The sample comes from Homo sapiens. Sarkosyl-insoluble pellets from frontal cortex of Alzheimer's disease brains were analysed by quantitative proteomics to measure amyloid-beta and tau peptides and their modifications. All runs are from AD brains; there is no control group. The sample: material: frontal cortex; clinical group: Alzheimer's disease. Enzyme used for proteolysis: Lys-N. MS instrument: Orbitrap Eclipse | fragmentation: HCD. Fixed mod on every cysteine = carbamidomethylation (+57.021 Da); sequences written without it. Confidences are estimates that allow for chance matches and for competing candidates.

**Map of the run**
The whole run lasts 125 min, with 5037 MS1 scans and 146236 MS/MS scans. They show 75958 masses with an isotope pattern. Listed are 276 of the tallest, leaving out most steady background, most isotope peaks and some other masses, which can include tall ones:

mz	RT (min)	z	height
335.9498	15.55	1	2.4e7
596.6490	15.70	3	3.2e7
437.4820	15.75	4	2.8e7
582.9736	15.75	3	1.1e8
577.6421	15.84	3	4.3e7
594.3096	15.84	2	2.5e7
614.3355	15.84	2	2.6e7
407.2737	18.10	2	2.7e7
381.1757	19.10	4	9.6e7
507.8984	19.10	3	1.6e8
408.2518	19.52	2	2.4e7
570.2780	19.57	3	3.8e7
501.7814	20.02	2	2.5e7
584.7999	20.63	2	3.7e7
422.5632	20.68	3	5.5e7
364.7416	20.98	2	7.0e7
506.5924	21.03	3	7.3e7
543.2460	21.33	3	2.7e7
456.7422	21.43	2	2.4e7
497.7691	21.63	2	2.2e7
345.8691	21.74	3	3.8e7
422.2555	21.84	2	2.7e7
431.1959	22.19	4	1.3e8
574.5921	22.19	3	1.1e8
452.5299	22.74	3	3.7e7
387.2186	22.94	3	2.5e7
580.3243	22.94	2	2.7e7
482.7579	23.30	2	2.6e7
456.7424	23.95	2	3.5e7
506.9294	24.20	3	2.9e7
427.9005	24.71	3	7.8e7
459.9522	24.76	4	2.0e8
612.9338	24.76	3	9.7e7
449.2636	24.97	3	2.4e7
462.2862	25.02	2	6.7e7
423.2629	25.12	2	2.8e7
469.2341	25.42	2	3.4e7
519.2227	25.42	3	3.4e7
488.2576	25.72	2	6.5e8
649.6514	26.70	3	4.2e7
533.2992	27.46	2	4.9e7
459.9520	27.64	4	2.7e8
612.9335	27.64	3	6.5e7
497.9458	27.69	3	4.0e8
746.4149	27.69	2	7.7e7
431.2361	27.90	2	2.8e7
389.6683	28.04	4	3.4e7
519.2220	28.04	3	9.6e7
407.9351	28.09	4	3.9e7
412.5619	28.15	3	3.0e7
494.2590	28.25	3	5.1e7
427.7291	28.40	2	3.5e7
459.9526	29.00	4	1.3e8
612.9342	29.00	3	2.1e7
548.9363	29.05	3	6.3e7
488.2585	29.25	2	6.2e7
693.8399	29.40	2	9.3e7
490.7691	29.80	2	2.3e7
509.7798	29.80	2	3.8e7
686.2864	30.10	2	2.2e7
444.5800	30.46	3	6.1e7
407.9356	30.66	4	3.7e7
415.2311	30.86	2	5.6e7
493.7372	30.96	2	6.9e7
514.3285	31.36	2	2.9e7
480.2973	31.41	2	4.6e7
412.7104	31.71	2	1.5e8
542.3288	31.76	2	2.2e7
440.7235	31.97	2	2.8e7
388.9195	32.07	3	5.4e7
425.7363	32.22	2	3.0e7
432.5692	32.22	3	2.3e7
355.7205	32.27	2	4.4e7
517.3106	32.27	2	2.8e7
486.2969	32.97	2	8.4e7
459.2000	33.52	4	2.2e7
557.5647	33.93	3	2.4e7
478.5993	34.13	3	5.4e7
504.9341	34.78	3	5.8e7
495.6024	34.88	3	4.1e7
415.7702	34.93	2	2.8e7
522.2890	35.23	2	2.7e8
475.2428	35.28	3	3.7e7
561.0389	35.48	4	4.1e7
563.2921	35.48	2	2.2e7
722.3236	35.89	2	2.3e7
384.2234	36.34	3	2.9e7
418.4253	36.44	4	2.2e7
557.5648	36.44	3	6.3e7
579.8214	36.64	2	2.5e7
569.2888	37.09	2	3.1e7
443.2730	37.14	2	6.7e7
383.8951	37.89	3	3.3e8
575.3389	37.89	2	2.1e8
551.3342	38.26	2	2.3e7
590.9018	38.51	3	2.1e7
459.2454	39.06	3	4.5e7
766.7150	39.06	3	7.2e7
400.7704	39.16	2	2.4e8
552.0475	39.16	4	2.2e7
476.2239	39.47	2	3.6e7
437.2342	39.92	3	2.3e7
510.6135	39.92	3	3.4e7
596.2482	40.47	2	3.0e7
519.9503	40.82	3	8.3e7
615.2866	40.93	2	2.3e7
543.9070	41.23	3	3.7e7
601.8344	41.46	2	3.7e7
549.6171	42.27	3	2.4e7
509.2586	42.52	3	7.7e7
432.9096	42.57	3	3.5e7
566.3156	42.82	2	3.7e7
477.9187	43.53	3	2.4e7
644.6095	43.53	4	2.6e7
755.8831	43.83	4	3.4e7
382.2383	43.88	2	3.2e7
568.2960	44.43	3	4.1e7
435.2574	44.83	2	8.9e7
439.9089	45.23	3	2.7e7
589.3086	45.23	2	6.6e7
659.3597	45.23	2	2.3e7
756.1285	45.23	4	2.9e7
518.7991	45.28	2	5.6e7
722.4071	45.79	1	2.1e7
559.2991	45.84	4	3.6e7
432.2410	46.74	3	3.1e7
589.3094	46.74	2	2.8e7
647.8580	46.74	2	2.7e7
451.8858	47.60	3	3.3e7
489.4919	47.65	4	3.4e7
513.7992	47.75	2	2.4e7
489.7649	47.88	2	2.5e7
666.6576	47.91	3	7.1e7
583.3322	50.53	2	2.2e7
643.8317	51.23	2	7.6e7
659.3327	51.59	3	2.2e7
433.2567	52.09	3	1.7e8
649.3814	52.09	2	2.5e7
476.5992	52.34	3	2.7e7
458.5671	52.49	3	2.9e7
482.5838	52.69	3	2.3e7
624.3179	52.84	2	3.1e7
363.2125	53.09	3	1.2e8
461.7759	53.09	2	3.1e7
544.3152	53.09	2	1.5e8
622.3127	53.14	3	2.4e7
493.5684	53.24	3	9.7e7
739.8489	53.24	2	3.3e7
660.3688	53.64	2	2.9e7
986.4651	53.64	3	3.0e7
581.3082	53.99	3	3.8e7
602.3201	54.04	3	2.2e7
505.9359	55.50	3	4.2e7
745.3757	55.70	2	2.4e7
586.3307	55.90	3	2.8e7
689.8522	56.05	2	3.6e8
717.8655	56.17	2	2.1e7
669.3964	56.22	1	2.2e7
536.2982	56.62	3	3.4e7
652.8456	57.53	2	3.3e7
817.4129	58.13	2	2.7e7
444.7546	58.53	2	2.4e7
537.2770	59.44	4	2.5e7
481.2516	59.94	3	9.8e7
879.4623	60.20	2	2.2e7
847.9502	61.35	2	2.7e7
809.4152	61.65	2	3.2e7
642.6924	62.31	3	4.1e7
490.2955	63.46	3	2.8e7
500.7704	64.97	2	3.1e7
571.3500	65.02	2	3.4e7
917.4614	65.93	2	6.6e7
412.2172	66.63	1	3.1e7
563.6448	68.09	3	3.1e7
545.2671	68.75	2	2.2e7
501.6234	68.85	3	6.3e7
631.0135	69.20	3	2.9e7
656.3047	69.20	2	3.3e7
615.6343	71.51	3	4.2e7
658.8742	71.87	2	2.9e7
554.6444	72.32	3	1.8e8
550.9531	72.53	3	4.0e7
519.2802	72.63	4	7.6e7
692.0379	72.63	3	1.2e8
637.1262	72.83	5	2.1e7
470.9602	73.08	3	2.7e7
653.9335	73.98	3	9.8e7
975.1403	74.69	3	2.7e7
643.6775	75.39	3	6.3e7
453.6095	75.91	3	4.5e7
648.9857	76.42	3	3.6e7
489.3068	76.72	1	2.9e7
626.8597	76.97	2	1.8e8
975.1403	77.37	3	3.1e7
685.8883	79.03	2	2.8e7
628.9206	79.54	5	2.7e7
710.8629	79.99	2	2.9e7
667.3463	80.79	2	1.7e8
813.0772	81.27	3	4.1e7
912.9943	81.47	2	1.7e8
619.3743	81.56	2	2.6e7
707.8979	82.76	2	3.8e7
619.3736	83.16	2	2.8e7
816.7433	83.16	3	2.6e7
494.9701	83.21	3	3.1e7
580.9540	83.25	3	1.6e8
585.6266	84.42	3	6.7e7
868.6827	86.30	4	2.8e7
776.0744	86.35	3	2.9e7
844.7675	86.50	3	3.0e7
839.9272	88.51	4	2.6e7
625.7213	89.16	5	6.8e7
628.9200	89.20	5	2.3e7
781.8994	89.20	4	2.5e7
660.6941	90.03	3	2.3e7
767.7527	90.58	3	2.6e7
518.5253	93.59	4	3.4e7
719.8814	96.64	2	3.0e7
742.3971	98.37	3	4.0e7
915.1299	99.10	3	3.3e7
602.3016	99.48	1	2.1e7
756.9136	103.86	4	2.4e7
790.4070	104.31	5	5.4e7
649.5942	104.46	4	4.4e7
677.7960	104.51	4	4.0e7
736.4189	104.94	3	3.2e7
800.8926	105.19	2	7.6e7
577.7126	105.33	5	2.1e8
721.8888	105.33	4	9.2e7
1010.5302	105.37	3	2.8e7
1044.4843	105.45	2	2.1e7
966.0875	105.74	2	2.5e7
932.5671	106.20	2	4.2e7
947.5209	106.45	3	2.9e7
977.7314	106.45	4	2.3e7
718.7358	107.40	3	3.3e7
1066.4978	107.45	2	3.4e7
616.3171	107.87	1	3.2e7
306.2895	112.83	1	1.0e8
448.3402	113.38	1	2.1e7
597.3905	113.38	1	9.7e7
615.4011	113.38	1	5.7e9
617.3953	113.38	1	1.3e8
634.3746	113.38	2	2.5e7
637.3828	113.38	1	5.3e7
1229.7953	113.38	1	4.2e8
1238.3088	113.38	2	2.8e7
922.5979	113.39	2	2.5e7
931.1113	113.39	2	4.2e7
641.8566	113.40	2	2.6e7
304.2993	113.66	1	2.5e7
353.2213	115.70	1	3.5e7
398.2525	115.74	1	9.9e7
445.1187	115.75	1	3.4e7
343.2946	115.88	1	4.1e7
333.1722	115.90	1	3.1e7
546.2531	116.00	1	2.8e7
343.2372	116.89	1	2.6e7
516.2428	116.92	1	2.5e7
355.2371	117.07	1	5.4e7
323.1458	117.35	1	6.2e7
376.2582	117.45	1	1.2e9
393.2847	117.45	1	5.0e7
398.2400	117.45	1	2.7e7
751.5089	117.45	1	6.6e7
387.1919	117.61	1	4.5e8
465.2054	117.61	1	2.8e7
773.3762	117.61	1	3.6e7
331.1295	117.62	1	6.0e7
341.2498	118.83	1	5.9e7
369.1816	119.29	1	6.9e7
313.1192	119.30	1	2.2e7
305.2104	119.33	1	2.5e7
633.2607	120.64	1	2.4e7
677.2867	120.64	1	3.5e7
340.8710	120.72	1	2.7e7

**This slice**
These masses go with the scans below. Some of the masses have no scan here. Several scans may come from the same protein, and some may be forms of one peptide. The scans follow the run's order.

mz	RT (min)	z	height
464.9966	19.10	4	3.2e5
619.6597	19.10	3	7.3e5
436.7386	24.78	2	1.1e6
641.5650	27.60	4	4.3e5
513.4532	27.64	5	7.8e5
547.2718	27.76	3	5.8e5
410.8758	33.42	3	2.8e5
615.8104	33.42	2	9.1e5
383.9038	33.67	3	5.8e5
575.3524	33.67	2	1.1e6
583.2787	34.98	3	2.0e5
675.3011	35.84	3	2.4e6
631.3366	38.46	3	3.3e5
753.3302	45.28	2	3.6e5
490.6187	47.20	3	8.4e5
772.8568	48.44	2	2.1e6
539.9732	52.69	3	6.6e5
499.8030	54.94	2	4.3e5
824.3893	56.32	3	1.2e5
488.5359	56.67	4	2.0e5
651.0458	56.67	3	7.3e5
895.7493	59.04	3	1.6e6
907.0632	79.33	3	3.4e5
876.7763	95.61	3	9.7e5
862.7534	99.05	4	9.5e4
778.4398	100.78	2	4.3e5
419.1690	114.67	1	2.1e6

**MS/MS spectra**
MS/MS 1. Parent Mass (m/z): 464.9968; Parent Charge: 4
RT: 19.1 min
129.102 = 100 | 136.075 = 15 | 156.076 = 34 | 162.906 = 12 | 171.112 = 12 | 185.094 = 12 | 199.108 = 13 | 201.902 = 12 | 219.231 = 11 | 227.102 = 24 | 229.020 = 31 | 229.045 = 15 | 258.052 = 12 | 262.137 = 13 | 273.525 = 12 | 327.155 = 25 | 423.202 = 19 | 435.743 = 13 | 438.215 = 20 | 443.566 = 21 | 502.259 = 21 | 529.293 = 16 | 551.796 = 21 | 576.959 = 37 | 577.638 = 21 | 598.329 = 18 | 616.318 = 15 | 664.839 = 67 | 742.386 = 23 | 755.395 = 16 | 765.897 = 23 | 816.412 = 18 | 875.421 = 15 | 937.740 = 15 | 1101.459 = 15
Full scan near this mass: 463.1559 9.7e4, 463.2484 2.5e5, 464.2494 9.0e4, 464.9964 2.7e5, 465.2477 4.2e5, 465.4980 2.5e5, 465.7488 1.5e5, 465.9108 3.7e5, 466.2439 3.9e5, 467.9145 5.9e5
Sequence: KPTTTPEVKAARGEEKD
Chance of being right: 99%
Runners-up: -
Source protein: Microtubule-associated protein 1B (MAP1B, P46821)
Assigned peaks: y2 at 262.14 | y8 2+ at 438.22 | y12 3+ at 443.57 | y9 2+ at 502.26 | b5 at 529.29 | y10 2+ at 551.80 | y16 3+ at 576.96 | y11 2+ at 616.32 | y12 2+ at 664.84 | b7 at 755.40 | y14 2+ at 765.90 | y15 2+ at 816.41 | y8 at 875.42

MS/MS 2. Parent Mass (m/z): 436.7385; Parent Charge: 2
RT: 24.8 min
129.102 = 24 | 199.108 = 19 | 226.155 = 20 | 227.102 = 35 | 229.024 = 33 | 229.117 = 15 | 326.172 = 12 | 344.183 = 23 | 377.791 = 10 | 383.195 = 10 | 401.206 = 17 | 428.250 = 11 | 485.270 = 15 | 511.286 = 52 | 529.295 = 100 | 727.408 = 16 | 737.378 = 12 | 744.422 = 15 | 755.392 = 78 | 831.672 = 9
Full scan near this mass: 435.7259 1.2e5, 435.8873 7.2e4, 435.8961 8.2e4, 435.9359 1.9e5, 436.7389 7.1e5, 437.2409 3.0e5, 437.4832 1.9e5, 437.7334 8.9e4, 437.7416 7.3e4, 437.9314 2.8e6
Sequence: KPTTTPEV
Chance of being right: 95%
Runners-up: -
Source protein: Microtubule-associated protein 1B (MAP1B, P46821)
Assigned peaks: internal PT at 199.11 | b2 at 226.16 | internal PE at 227.10 | y2-H2O at 229.12 | y3-H2O at 326.17 | y3 at 344.18 | internal PTTT at 401.21 | b4 at 428.25 | b5-H2O at 511.29 | b5 at 529.30 | b7-H2O at 737.38 | b7 at 755.39

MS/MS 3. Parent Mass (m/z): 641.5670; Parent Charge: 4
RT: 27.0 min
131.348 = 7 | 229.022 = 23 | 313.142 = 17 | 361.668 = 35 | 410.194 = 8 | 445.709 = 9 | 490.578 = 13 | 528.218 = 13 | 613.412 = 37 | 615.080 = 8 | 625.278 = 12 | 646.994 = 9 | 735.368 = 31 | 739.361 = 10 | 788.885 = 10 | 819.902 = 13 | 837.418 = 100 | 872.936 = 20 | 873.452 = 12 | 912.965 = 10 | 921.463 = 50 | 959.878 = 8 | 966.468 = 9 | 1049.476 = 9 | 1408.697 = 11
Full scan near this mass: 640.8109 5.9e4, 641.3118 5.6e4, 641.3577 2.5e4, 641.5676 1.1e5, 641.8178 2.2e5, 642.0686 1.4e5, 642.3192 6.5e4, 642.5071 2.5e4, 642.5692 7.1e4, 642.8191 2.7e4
Sequence: KHM(+15.99)DPPPAPVQDRSPSPRHPDVS
Chance of being right: 90%
Runners-up: -
Source protein: Microtubule-associated protein 1B (MAP1B, P46821)
Assigned peaks: b5 2+ at 313.14 | b6 2+ at 361.67 | b7 2+ at 410.19 | b8 2+ at 445.71 | b4 at 528.22 | b5 at 625.28 | y18 3+ at 646.99 | y13 2+ at 739.36 | y14 2+ at 788.89 | y15 2+ at 837.42 | y16 2+ at 872.94 | y17-NH3 2+ at 912.97 | y17 2+ at 921.46

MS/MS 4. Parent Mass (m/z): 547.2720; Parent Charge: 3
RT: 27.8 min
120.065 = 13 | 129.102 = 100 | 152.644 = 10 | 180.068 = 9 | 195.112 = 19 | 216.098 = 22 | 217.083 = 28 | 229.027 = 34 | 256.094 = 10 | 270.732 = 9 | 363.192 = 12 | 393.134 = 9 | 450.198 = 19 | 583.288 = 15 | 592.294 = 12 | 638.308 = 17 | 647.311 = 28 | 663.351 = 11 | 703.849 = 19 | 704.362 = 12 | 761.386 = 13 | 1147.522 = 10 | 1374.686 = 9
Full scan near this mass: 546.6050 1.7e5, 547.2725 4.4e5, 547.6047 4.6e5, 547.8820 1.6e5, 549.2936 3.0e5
Sequence: KSSSFSRSGPGSQLNT
Chance of being right: 90%
Runners-up: -
Source protein: Intersectin-1 (ITSN1, Q15811)
Assigned peaks: y1 at 120.07 | y2-H2O at 216.10 | y2-NH3 at 217.08 | b12 2+ at 583.29 | b13-H2O 2+ at 638.31 | b13 2+ at 647.31 | b14 2+ at 703.85

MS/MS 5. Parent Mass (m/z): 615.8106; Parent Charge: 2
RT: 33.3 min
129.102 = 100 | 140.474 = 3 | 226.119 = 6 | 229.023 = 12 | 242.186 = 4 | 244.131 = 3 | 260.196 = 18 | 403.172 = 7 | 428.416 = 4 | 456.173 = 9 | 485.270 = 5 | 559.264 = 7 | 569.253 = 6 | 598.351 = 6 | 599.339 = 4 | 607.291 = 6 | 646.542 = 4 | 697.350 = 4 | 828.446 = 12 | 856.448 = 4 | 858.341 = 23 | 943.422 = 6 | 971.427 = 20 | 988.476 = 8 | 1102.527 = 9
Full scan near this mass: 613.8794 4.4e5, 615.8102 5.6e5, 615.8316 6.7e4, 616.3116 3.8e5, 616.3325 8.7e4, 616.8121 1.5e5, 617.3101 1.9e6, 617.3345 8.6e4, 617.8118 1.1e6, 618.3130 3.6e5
Sequence: KNCPDQDLKI
Chance of being right: 99%
Runners-up: -
Source protein: Calcium-dependent secretion activator 1 (CADPS, Q9ULU8)
Assigned peaks: b2-NH3 at 226.12 | y2-H2O at 242.19 | y2 at 260.20 | b3 at 403.17 | internal PDQD at 456.17 | internal QDLK at 485.27 | internal PDQDL at 569.25 | y5-H2O at 598.35 | y5-NH3 at 599.34 | precursor-NH3 2+ at 607.29 | internal PDQDLK at 697.35 | y7 at 828.45 | b7 at 858.34 | b8 at 971.43 | y8 at 988.48 | y9 at 1102.53

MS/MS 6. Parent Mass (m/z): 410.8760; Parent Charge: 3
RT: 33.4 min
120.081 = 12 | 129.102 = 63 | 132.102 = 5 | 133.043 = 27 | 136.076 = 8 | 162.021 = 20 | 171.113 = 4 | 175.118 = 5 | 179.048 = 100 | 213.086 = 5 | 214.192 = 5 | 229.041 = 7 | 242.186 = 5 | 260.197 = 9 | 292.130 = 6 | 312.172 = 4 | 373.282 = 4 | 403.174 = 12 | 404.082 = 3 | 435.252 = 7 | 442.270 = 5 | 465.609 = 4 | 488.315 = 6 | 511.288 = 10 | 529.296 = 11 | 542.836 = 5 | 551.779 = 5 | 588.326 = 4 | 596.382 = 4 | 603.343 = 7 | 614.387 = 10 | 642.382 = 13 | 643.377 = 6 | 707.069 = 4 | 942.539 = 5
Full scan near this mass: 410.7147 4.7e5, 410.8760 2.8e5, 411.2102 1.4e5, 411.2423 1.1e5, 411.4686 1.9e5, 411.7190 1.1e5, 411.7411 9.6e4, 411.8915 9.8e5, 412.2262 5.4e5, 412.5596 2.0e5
Sequence: KNCPDQDLKI
Chance of being right: 90%
Runners-up: -
Source protein: Calcium-dependent secretion activator 1 (CADPS, Q9ULU8)
Assigned peaks: y1 at 132.10 | imm C(cam) at 133.04 | y2-H2O at 242.19 | y2 at 260.20 | y3 at 373.28 | b3 at 403.17 | y4 at 488.32

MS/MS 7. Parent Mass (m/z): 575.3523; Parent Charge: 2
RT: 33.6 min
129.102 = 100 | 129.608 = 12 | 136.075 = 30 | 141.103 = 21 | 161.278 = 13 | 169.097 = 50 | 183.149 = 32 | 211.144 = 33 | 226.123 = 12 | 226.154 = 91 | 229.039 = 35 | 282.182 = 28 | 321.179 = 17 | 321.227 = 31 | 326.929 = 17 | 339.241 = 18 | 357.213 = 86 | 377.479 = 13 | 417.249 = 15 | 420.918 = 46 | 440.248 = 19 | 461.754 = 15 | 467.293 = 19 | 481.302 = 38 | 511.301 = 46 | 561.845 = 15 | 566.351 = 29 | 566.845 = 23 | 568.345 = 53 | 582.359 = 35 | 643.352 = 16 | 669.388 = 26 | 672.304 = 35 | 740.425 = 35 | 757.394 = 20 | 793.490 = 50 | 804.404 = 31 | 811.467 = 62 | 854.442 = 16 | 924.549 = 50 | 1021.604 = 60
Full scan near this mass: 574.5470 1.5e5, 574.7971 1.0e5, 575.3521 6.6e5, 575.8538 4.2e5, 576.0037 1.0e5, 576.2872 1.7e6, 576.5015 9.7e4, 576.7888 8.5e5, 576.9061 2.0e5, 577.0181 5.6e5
Sequence: KPLAASPKPAGL
Chance of being right: 99%
Runners-up: -
Source protein: Microtubule-associated protein 1B (MAP1B, P46821)
Assigned peaks: internal PA-CO at 141.10 | internal PA at 169.10 | internal PL-CO at 183.15 | internal PL at 211.14 | b2 at 226.15 | internal PLA at 282.18 | b3-H2O at 321.23 | b3 at 339.24 | y4 at 357.21 | internal PLAAS at 440.25 | y11 2+ at 511.30 | precursor-H2O 2+ at 566.35 | precursor-NH3 2+ at 566.85 | b6 at 568.35 | y6 at 582.36 | y7 at 669.39 | y8 at 740.43 | b8 at 793.49 | y9 at 811.47 | y10 at 924.55 | y11 at 1021.60

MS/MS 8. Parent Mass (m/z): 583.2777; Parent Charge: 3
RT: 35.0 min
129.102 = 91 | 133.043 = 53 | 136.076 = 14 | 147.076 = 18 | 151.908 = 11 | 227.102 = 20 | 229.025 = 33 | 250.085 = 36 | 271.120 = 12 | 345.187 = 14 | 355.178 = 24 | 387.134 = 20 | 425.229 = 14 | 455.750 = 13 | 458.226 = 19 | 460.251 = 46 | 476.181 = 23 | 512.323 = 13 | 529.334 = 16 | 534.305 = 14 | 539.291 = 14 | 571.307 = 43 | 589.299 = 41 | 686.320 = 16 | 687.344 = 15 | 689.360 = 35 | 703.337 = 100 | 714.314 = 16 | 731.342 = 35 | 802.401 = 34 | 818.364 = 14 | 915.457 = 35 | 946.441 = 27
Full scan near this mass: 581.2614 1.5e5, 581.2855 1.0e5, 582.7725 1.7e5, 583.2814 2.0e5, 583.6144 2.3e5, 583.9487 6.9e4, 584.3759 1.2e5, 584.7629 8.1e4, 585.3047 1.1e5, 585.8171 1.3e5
Sequence: KAEELCSQVNEGVRE
Chance of being right: 99%
Runners-up: -
Source protein: Intersectin-1 (ITSN1, Q15811)
Assigned peaks: imm C(cam) at 133.04 | b4 at 458.23 | y4 at 460.25 | b5 at 571.31 | y5 at 589.30 | y6-NH3 at 686.32 | y6 at 703.34 | b6-NH3 at 714.31 | b6 at 731.34 | y7 at 802.40 | b7 at 818.36 | b8 at 946.44

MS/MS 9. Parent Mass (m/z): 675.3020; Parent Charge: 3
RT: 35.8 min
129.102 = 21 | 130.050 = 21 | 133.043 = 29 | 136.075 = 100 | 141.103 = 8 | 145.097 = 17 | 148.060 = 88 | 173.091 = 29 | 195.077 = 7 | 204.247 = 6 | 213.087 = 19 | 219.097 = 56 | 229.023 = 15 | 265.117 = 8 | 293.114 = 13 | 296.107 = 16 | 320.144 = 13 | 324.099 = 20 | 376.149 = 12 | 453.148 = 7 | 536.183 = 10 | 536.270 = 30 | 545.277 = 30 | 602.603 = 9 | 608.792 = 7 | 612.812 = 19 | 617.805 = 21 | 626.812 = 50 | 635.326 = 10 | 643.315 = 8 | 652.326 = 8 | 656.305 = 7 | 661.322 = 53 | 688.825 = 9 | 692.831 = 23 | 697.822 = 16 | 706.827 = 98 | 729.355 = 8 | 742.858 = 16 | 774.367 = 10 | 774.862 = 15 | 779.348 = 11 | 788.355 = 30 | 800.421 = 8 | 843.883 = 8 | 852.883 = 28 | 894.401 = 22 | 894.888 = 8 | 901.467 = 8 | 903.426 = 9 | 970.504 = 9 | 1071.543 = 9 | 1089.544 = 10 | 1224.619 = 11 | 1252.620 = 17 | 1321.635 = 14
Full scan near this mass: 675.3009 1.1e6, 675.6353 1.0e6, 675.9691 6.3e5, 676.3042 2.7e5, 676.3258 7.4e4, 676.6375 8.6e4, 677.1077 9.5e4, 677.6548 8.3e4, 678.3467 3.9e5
Sequence: KTTRTPDTSTYCYETAE
Chance of being right: 99%
Runners-up: -
Source protein: Microtubule-associated protein 1B (MAP1B, P46821)
Assigned peaks: y1-H2O at 130.05 | imm C(cam) at 133.04 | imm Y at 136.08 | internal TA-CO at 145.10 | y1 at 148.06 | internal TA at 173.09 | internal PD at 213.09 | y2 at 219.10 | internal TY at 265.12 | internal YE at 293.11 | internal YC-CO at 296.11 | y3 at 320.14 | internal YC at 324.10 | b10-H2O 2+ at 536.27 | b10 2+ at 545.28 | b11-H2O 2+ at 617.81 | b11 2+ at 626.81 | b12-H2O 2+ at 697.82 | b12 2+ at 706.83 | b13-H2O 2+ at 779.35 | b13 2+ at 788.36 | b7 at 800.42 | b14-H2O 2+ at 843.88 | b14 2+ at 852.88 | b15-H2O 2+ at 894.40 | b15-NH3 2+ at 894.89 | b8 at 901.47 | b9-H2O at 970.50 | b10-H2O at 1071.54 | b10 at 1089.54 | a11 at 1224.62 | b11 at 1252.62

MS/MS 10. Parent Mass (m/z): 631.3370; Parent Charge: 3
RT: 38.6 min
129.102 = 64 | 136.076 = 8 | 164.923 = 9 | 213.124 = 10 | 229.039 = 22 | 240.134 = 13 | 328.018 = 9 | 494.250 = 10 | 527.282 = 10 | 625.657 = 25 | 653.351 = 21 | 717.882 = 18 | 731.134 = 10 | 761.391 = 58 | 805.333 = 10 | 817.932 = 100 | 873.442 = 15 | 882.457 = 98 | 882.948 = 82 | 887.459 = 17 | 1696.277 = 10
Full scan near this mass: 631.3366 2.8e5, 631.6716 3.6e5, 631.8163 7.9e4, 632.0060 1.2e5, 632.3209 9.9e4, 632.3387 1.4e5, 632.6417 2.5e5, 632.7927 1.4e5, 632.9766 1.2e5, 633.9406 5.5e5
Sequence: KELSEYVRNQQTIGAR
Chance of being right: 90%
Runners-up: -
Source protein: eIF5-mimic protein 2 (BZW1, Q7L1Q6)
Assigned peaks: imm Y at 136.08 | b2-H2O at 240.13 | precursor-NH3 3+ at 625.66 | y11 2+ at 653.35 | y12 2+ at 717.88 | y13 2+ at 761.39 | y14 2+ at 817.93 | y15-H2O 2+ at 873.44 | y15 2+ at 882.46 | y8 at 887.46

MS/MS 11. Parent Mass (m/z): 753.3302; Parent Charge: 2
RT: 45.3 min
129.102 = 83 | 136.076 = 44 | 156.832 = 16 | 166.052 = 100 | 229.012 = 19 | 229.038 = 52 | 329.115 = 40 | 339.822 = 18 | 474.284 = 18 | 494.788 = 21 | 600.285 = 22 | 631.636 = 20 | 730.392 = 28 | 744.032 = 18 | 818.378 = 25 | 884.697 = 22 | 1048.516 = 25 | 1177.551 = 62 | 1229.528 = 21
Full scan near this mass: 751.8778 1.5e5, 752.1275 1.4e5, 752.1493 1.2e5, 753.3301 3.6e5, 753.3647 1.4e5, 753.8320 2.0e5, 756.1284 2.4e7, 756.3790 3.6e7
Sequence: KLTNSQNFDEYM(+15.99)
Chance of being right: 90%
Runners-up: -
Source protein: Fatty acid-binding protein, brain (FABP7, O15540)
Assigned peaks: imm Y at 136.08 | y1 at 166.05 | y2 at 329.12 | b9 at 1048.52 | b10 at 1177.55

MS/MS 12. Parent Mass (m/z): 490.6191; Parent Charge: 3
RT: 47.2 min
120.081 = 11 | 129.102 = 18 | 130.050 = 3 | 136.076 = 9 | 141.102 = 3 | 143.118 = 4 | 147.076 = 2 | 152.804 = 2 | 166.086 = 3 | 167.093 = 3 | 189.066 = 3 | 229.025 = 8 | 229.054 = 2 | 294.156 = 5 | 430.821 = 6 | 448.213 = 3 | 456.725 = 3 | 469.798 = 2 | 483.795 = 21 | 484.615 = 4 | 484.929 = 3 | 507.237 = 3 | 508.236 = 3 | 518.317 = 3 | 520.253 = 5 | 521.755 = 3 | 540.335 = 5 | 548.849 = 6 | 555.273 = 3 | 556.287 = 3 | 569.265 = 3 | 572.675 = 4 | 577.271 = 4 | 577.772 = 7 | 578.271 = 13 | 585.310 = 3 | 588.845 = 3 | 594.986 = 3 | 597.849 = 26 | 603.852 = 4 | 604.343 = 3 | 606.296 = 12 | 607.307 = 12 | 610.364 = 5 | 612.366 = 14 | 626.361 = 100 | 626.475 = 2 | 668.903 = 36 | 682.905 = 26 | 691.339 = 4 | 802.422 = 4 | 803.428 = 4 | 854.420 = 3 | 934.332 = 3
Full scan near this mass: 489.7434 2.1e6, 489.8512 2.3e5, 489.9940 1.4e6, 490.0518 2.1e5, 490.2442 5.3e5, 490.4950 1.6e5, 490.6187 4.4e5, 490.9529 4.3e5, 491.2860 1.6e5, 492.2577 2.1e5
Sequence: KRVRSLPEIDGLS
Chance of being right: 90%
Runners-up: -
Source protein: Calcium-dependent secretion activator 1 (CADPS, Q9ULU8) (or a close relative)
Assigned peaks: b8 2+ at 483.80 | precursor-H2O 3+ at 484.62 | b9 2+ at 540.34 | b10-H2O 2+ at 588.85 | b10 2+ at 597.85 | b11 2+ at 626.36 | b12 2+ at 682.91

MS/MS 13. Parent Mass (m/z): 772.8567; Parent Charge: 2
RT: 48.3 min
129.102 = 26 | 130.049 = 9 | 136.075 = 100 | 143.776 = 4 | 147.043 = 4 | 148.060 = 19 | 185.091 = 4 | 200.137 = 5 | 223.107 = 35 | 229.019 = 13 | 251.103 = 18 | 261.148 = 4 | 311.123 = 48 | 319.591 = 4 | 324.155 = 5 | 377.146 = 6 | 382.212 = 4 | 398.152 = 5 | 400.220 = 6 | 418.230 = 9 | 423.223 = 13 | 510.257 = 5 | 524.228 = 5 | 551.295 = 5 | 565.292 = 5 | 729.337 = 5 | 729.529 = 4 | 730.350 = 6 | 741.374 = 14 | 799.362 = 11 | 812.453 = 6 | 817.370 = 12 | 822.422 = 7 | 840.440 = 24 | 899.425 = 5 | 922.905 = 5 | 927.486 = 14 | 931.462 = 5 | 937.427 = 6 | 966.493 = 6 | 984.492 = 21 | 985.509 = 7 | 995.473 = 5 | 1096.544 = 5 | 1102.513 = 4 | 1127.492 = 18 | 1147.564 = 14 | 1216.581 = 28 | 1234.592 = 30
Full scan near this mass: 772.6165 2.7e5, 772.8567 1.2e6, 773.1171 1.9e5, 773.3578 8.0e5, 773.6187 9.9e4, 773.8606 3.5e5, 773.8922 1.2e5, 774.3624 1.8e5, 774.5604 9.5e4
Sequence: KTTSPPEVSGYSYE
Chance of being right: 99%
Runners-up: -
Source protein: Microtubule-associated protein 1B (MAP1B, P46821)
Assigned peaks: y1-H2O at 130.05 | imm Y at 136.08 | y1 at 148.06 | internal SP at 185.09 | internal YS-CO at 223.11 | internal YS at 251.10 | y2 at 311.12 | internal PPE at 324.16 | y3 at 398.15 | b4-H2O at 400.22 | b4 at 418.23 | internal PPEV at 423.22 | internal PPEVS at 510.26 | b7 at 741.37 | a8 at 812.45 | b8-H2O at 822.42 | b8 at 840.44 | b9 at 927.49 | b10-H2O at 966.49 | b10 at 984.49 | y10 at 1127.49 | b11 at 1147.56 | b12-H2O at 1216.58 | b12 at 1234.59

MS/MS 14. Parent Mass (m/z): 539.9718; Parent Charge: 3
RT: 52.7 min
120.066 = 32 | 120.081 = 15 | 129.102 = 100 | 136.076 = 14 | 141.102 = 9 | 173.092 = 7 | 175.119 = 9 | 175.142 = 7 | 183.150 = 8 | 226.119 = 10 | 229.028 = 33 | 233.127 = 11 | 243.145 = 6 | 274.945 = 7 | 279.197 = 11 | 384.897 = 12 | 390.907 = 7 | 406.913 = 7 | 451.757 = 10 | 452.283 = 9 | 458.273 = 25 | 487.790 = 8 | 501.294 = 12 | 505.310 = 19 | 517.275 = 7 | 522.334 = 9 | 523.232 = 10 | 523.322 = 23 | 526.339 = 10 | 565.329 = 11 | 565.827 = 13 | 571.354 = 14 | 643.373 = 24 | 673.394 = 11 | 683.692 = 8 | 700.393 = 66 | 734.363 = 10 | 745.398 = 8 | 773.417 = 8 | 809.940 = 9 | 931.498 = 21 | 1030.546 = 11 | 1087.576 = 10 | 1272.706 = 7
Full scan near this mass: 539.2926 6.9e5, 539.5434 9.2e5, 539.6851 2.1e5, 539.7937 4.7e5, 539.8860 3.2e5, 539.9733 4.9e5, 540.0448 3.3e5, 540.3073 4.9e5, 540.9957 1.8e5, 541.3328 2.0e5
Sequence: KALGVGFATRQVGNVT
Chance of being right: 99%
Runners-up: -
Source protein: Fatty acid-binding protein, brain (FABP7, O15540)
Assigned peaks: y1 at 120.07 | imm F at 120.08 | b5-NH3 at 452.28 | b10 2+ at 501.29 | b6 at 526.34 | b11 2+ at 565.33 | b11 2+ isotope at 565.83 | b13 2+ at 643.37 | b7 at 673.39 | b14 2+ at 700.39 | y15 2+ at 745.40 | y7 at 773.42

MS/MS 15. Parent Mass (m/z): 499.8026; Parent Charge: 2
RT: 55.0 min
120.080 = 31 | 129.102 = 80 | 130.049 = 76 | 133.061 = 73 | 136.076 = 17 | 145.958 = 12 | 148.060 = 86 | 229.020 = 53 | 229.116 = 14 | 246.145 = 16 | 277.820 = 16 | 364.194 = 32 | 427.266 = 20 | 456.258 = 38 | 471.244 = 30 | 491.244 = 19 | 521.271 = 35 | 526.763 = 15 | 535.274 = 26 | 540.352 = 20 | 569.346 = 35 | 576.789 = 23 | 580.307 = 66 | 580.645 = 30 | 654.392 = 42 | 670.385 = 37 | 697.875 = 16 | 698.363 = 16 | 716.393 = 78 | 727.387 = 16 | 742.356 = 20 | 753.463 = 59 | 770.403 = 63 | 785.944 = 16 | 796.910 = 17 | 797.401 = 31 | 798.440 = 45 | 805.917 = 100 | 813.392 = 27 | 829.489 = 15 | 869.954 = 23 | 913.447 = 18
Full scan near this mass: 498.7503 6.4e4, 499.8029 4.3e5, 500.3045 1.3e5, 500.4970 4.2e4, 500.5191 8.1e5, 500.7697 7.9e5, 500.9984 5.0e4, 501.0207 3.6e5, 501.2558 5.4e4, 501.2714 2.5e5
Sequence: KGQIINVLN
Chance of being right: 99%
Runners-up: -
Source protein: Intersectin-1 (ITSN1, Q15811)
Assigned peaks: y1 at 133.06 | y2-NH3 at 229.12 | y2 at 246.15 | b4 at 427.27 | b5 at 540.35 | b6 at 654.39 | b7 at 753.46

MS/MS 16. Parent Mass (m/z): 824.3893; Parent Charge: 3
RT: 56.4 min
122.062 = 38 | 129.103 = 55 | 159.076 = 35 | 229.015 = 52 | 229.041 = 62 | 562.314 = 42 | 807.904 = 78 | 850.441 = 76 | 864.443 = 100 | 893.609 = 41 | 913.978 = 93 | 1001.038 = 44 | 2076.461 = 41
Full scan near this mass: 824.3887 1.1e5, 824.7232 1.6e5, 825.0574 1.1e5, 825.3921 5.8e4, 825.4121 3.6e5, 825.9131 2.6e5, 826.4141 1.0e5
Sequence: KKSPSEARQDVDLCLVSSCEY
Chance of being right: 60%
Runners-up: anything else (40%)
Source protein: Microtubule-associated protein 1B (MAP1B, P46821), if the peptide is right
Assigned peaks: b2 2+ at 129.10 | b14 2+ at 807.90 | b15 2+ at 864.44 | b16 2+ at 913.98

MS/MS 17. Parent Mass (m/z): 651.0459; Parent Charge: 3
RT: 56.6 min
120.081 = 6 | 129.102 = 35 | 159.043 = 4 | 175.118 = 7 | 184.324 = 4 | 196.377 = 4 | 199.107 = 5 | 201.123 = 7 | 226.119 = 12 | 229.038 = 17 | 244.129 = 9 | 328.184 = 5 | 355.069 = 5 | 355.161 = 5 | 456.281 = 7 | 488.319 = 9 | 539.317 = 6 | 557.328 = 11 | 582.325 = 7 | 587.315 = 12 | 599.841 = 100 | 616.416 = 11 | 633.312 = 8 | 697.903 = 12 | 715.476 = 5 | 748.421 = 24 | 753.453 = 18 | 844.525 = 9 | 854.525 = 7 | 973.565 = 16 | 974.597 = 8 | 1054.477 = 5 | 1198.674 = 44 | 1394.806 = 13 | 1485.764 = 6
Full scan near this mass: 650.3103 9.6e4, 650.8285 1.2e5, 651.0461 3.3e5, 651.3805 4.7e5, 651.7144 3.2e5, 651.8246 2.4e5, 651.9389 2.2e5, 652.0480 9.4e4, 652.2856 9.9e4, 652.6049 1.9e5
Sequence: KDIVTPVPQEEVKTVIR
Chance of being right: 99%
Runners-up: -
Source protein: Calcium-dependent secretion activator 1 (CADPS, Q9ULU8)
Assigned peaks: y1 at 175.12 | internal TP at 199.11 | internal VT at 201.12 | b2-H2O at 226.12 | b2 at 244.13 | internal DIV at 328.18 | internal PQE at 355.16 | b4 at 456.28 | y4 at 488.32 | b5-H2O at 539.32 | b5 at 557.33 | y10 2+ at 599.84 | y5 at 616.42 | y12 2+ at 697.90 | y6 at 715.48 | y13 2+ at 748.42 | b7 at 753.45 | y7 at 844.53 | y8 at 973.57 | y10 at 1198.67 | y12 at 1394.81

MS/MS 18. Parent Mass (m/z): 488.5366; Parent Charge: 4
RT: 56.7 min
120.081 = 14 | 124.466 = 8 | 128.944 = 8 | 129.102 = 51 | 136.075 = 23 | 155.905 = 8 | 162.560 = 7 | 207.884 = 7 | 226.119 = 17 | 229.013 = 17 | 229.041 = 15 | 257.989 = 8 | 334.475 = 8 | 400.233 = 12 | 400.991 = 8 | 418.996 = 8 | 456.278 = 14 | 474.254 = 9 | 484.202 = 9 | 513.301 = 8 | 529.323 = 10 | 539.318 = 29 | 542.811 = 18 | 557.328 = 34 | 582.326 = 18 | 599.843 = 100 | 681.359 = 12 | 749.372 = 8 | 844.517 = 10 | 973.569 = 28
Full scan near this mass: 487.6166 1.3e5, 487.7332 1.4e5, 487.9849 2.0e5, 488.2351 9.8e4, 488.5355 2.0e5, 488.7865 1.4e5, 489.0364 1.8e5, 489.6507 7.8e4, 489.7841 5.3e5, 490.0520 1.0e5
The same neutral mass as scan 17, in a different charge state and at about the same time. Recurring here: that scan's b4, b5, y7, y8 and y10 2+.
Sequence: KDIVTPVPQEEVKTVIR
Chance of being right: 90%
Runners-up: -
Source protein: Calcium-dependent secretion activator 1 (CADPS, Q9ULU8)
Assigned peaks: b2-H2O at 226.12 | y10 3+ at 400.23 | b4 at 456.28 | internal PQEE at 484.20 | b5-H2O at 539.32 | y9-NH3 2+ at 542.81 | b5 at 557.33 | y10 2+ at 599.84 | y7 at 844.52 | y8 at 973.57

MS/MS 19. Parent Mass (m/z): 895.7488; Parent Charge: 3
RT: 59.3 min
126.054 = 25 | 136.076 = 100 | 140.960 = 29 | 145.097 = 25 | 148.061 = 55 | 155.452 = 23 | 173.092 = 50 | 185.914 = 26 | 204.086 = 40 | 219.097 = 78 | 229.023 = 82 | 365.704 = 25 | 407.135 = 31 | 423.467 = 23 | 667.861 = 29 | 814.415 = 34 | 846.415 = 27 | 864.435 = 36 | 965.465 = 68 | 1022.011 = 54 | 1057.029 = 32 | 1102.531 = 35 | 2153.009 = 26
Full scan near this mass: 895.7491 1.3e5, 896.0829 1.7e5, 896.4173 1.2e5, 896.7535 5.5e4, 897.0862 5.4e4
Sequence: KITRTPQASTYSYETSDLCYTAE
Chance of being right: 90%
Runners-up: -
Source protein: Microtubule-associated protein 1B (MAP1B, P46821)
Assigned peaks: imm Y at 136.08 | internal TA-CO at 145.10 | y1 at 148.06 | internal TA at 173.09 | y2 at 219.10 | b12 2+ at 667.86 | b15 2+ at 864.44 | b17 2+ at 965.47 | b18 2+ at 1022.01

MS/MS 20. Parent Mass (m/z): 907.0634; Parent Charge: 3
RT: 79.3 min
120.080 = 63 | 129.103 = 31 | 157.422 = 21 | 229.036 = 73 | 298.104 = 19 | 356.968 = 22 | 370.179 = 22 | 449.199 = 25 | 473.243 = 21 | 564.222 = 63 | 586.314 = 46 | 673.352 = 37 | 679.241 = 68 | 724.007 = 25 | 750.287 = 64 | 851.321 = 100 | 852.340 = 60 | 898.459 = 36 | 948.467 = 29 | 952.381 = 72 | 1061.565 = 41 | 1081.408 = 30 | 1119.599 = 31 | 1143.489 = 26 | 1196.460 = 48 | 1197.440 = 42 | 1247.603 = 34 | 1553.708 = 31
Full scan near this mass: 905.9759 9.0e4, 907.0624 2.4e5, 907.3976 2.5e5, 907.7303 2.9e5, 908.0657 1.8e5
Sequence: KNTEISFQLGEEFDETTADDRNC
Chance of being right: 99%
Runners-up: -
Source protein: Fatty acid-binding protein, brain (FABP7, O15540)
Assigned peaks: imm F at 120.08 | y3 at 449.20 | b4 at 473.24 | y4 at 564.22 | b5 at 586.31 | b6 at 673.35 | y5 at 679.24 | y6 at 750.29 | y7 at 851.32 | b8 at 948.47 | y8 at 952.38 | b9 at 1061.57 | y9 at 1081.41 | y10 at 1196.46 | b11 at 1247.60

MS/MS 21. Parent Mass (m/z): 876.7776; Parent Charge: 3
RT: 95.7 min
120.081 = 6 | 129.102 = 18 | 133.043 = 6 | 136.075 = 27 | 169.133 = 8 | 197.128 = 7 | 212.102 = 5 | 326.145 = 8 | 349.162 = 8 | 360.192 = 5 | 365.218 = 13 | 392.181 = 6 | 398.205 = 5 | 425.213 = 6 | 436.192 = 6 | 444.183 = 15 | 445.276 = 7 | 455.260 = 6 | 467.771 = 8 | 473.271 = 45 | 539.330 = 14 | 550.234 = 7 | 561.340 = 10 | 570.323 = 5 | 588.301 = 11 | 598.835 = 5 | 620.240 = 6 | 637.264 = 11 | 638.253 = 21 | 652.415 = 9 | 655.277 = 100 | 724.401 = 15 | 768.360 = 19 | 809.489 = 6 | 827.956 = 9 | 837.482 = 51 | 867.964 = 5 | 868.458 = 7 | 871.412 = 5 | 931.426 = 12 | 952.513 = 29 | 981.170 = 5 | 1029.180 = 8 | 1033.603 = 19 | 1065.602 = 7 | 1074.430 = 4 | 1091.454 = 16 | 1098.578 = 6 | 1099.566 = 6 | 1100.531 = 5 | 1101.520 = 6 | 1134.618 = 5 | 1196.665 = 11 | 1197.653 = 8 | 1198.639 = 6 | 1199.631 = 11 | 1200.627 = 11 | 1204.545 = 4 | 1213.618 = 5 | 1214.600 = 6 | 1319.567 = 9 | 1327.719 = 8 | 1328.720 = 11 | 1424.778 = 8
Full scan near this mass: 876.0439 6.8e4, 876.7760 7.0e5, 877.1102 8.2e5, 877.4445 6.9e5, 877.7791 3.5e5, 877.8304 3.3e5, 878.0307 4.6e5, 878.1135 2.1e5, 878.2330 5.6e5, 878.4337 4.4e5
Sequence: KSSAVPPGLPVYLDLCYIPNHSNS
Chance of being right: 99%
Runners-up: -
Source protein: Microtubule-associated protein 1B (MAP1B, P46821)
Assigned peaks: imm C(cam) at 133.04 | imm Y at 136.08 | internal VP-CO at 169.13 | internal VP at 197.13 | internal PN at 212.10 | internal PNH at 349.16 | internal PVY at 360.19 | internal AVPP at 365.22 | internal YLD at 392.18 | internal PNHS at 436.19 | y4 at 444.18 | a5 at 445.28 | b5-H2O at 455.26 | b10 2+ at 467.77 | b5 at 473.27 | internal PNHSN at 550.23 | internal PPGLPV at 561.34 | b6 at 570.32 | internal PVYLD at 588.30 | b12 2+ at 598.84 | y6-H2O at 637.26 | y6-NH3 at 638.25 | y6 at 655.28 | b8 at 724.40 | y7 at 768.36 | a9 at 809.49 | b9 at 837.48 | y8 at 931.43 | b11 at 1033.60 | y9-NH3 at 1074.43 | y9 at 1091.45 | b12 at 1196.67 | y10 at 1204.55 | y11 at 1319.57 | b14 at 1424.78

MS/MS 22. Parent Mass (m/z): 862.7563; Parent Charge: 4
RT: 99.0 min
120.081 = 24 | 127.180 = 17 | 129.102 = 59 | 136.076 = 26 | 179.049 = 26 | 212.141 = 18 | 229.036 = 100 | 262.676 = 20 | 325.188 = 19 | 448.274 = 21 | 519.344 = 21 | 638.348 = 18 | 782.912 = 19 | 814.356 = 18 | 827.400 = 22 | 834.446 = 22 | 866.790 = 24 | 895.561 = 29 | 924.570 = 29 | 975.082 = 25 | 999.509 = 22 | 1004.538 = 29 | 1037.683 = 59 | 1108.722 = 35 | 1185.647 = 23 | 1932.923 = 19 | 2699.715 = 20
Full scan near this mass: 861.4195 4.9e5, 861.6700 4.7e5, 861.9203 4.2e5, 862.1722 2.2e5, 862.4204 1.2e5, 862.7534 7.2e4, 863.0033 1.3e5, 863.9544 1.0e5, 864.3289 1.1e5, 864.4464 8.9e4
Sequence: KKPEIAQVIASYTATGPEQLTLAPGQLILIRK
Chance of being right: 60%
Runners-up: anything else (40%)
Source protein: Intersectin-1 (ITSN1, Q15811), if the peptide is right
Assigned peaks: b2 2+ at 129.10 | imm Y at 136.08 | y9 2+ at 519.34 | internal PEIAQV at 638.35 | y9 at 1037.68 | y10 at 1108.72

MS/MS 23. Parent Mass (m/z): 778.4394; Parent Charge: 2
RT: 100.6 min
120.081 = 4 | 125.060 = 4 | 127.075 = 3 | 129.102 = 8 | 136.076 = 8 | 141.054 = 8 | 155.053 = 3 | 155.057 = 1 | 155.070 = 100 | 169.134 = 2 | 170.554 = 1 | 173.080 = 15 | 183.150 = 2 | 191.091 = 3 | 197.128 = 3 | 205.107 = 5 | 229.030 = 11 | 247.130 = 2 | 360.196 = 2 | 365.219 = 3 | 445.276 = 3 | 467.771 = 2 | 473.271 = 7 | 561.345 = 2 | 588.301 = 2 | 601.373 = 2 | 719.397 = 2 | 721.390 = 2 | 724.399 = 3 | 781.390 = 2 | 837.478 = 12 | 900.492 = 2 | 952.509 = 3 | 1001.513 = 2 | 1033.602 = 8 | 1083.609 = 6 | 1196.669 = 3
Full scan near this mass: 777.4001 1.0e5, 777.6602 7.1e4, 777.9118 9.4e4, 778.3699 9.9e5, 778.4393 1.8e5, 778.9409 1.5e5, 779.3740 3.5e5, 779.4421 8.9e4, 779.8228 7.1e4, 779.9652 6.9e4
Relative to scan 21, this peptide measures about 1072.45 Da lighter. Recurring here: scan 21's b5, b8, b9, b10 2+, b11 and b12.
Sequence: KSSAVPPGLPVYLDL
Chance of being right: 99%
Runners-up: -
Source protein: Microtubule-associated protein 1B (MAP1B, P46821)
Assigned peaks: imm Y at 136.08 | y2 at 247.13 | internal AVPP at 365.22 | a5 at 445.28 | b10 2+ at 467.77 | b5 at 473.27 | internal PVYLD at 588.30 | y6 at 719.40 | b8 at 724.40 | b9 at 837.48 | b11 at 1033.60 | y10 at 1083.61 | b12 at 1196.67

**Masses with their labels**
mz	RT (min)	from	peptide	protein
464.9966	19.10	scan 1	KPTTTPEVKAARGEEKD	MAP1B
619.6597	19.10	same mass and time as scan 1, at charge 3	KPTTTPEVKAARGEEKD	MAP1B
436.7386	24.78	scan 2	KPTTTPEV	MAP1B
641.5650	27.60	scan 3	KHM(+15.99)DPPPAPVQDRSPSPRHPDVS	MAP1B
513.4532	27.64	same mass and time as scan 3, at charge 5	KHM(+15.99)DPPPAPVQDRSPSPRHPDVS	MAP1B
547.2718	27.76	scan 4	KSSSFSRSGPGSQLNT	ITSN1
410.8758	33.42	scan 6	KNCPDQDLKI	CADPS
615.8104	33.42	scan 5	KNCPDQDLKI	CADPS
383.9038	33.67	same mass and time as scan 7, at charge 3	KPLAASPKPAGL	MAP1B
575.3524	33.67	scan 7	KPLAASPKPAGL	MAP1B
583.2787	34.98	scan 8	KAEELCSQVNEGVRE	ITSN1
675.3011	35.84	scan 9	KTTRTPDTSTYCYETAE	MAP1B
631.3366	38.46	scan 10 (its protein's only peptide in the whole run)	KELSEYVRNQQTIGAR	BZW1 (rests on one peptide)
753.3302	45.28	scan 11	KLTNSQNFDEYM(+15.99)	FABP7
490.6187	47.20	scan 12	KRVRSLPEIDGLS	CADPS (or a close relative)
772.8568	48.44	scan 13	KTTSPPEVSGYSYE	MAP1B
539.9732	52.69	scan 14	KALGVGFATRQVGNVT	FABP7
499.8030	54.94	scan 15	KGQIINVLN	ITSN1
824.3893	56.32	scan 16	KKSPSEARQDVDLCLVSSCEY (uncertain)	MAP1B, if the peptide is right
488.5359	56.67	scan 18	KDIVTPVPQEEVKTVIR	CADPS
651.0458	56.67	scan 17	KDIVTPVPQEEVKTVIR	CADPS
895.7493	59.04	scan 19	KITRTPQASTYSYETSDLCYTAE	MAP1B
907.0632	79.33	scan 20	KNTEISFQLGEEFDETTADDRNC	FABP7
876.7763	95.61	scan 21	KSSAVPPGLPVYLDLCYIPNHSNS	MAP1B
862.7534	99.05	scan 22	KKPEIAQVIASYTATGPEQLTLAPGQLILIRK (uncertain)	ITSN1, if the peptide is right
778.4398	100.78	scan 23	KSSAVPPGLPVYLDL	MAP1B
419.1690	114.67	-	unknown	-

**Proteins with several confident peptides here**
- Scans 1, 2, 3, 7, 9, 13, 19, 21 and 23: 9 peptides of Microtubule-associated protein 1B (MAP1B, P46821). These scans cover residues 1962-1975, 2030-2069, 2196-2218, 2266-2277, 2301-2317 and 2346-2369 of its 2468 residues. Scan 16 may belong here too.
- Scans 4, 8 and 15: 3 peptides of Intersectin-1 (ITSN1, Q15811). These scans cover residues 181-196, 1178-1186 and 1412-1426 of its 1721 residues. Scan 22 may belong here too.
- Scans 5, 6, 12, 17 and 18: 3 peptides of Calcium-dependent secretion activator 1 (CADPS, Q9ULU8). These scans cover residues 217-229, 501-510 and 823-839 of its 1353 residues. 1 of the peptides could also come from a close relative.
- Scans 11, 14 and 20: 3 peptides of Fatty acid-binding protein, brain (FABP7, O15540). These scans cover residues 10-37 and 59-81 of its 132 residues.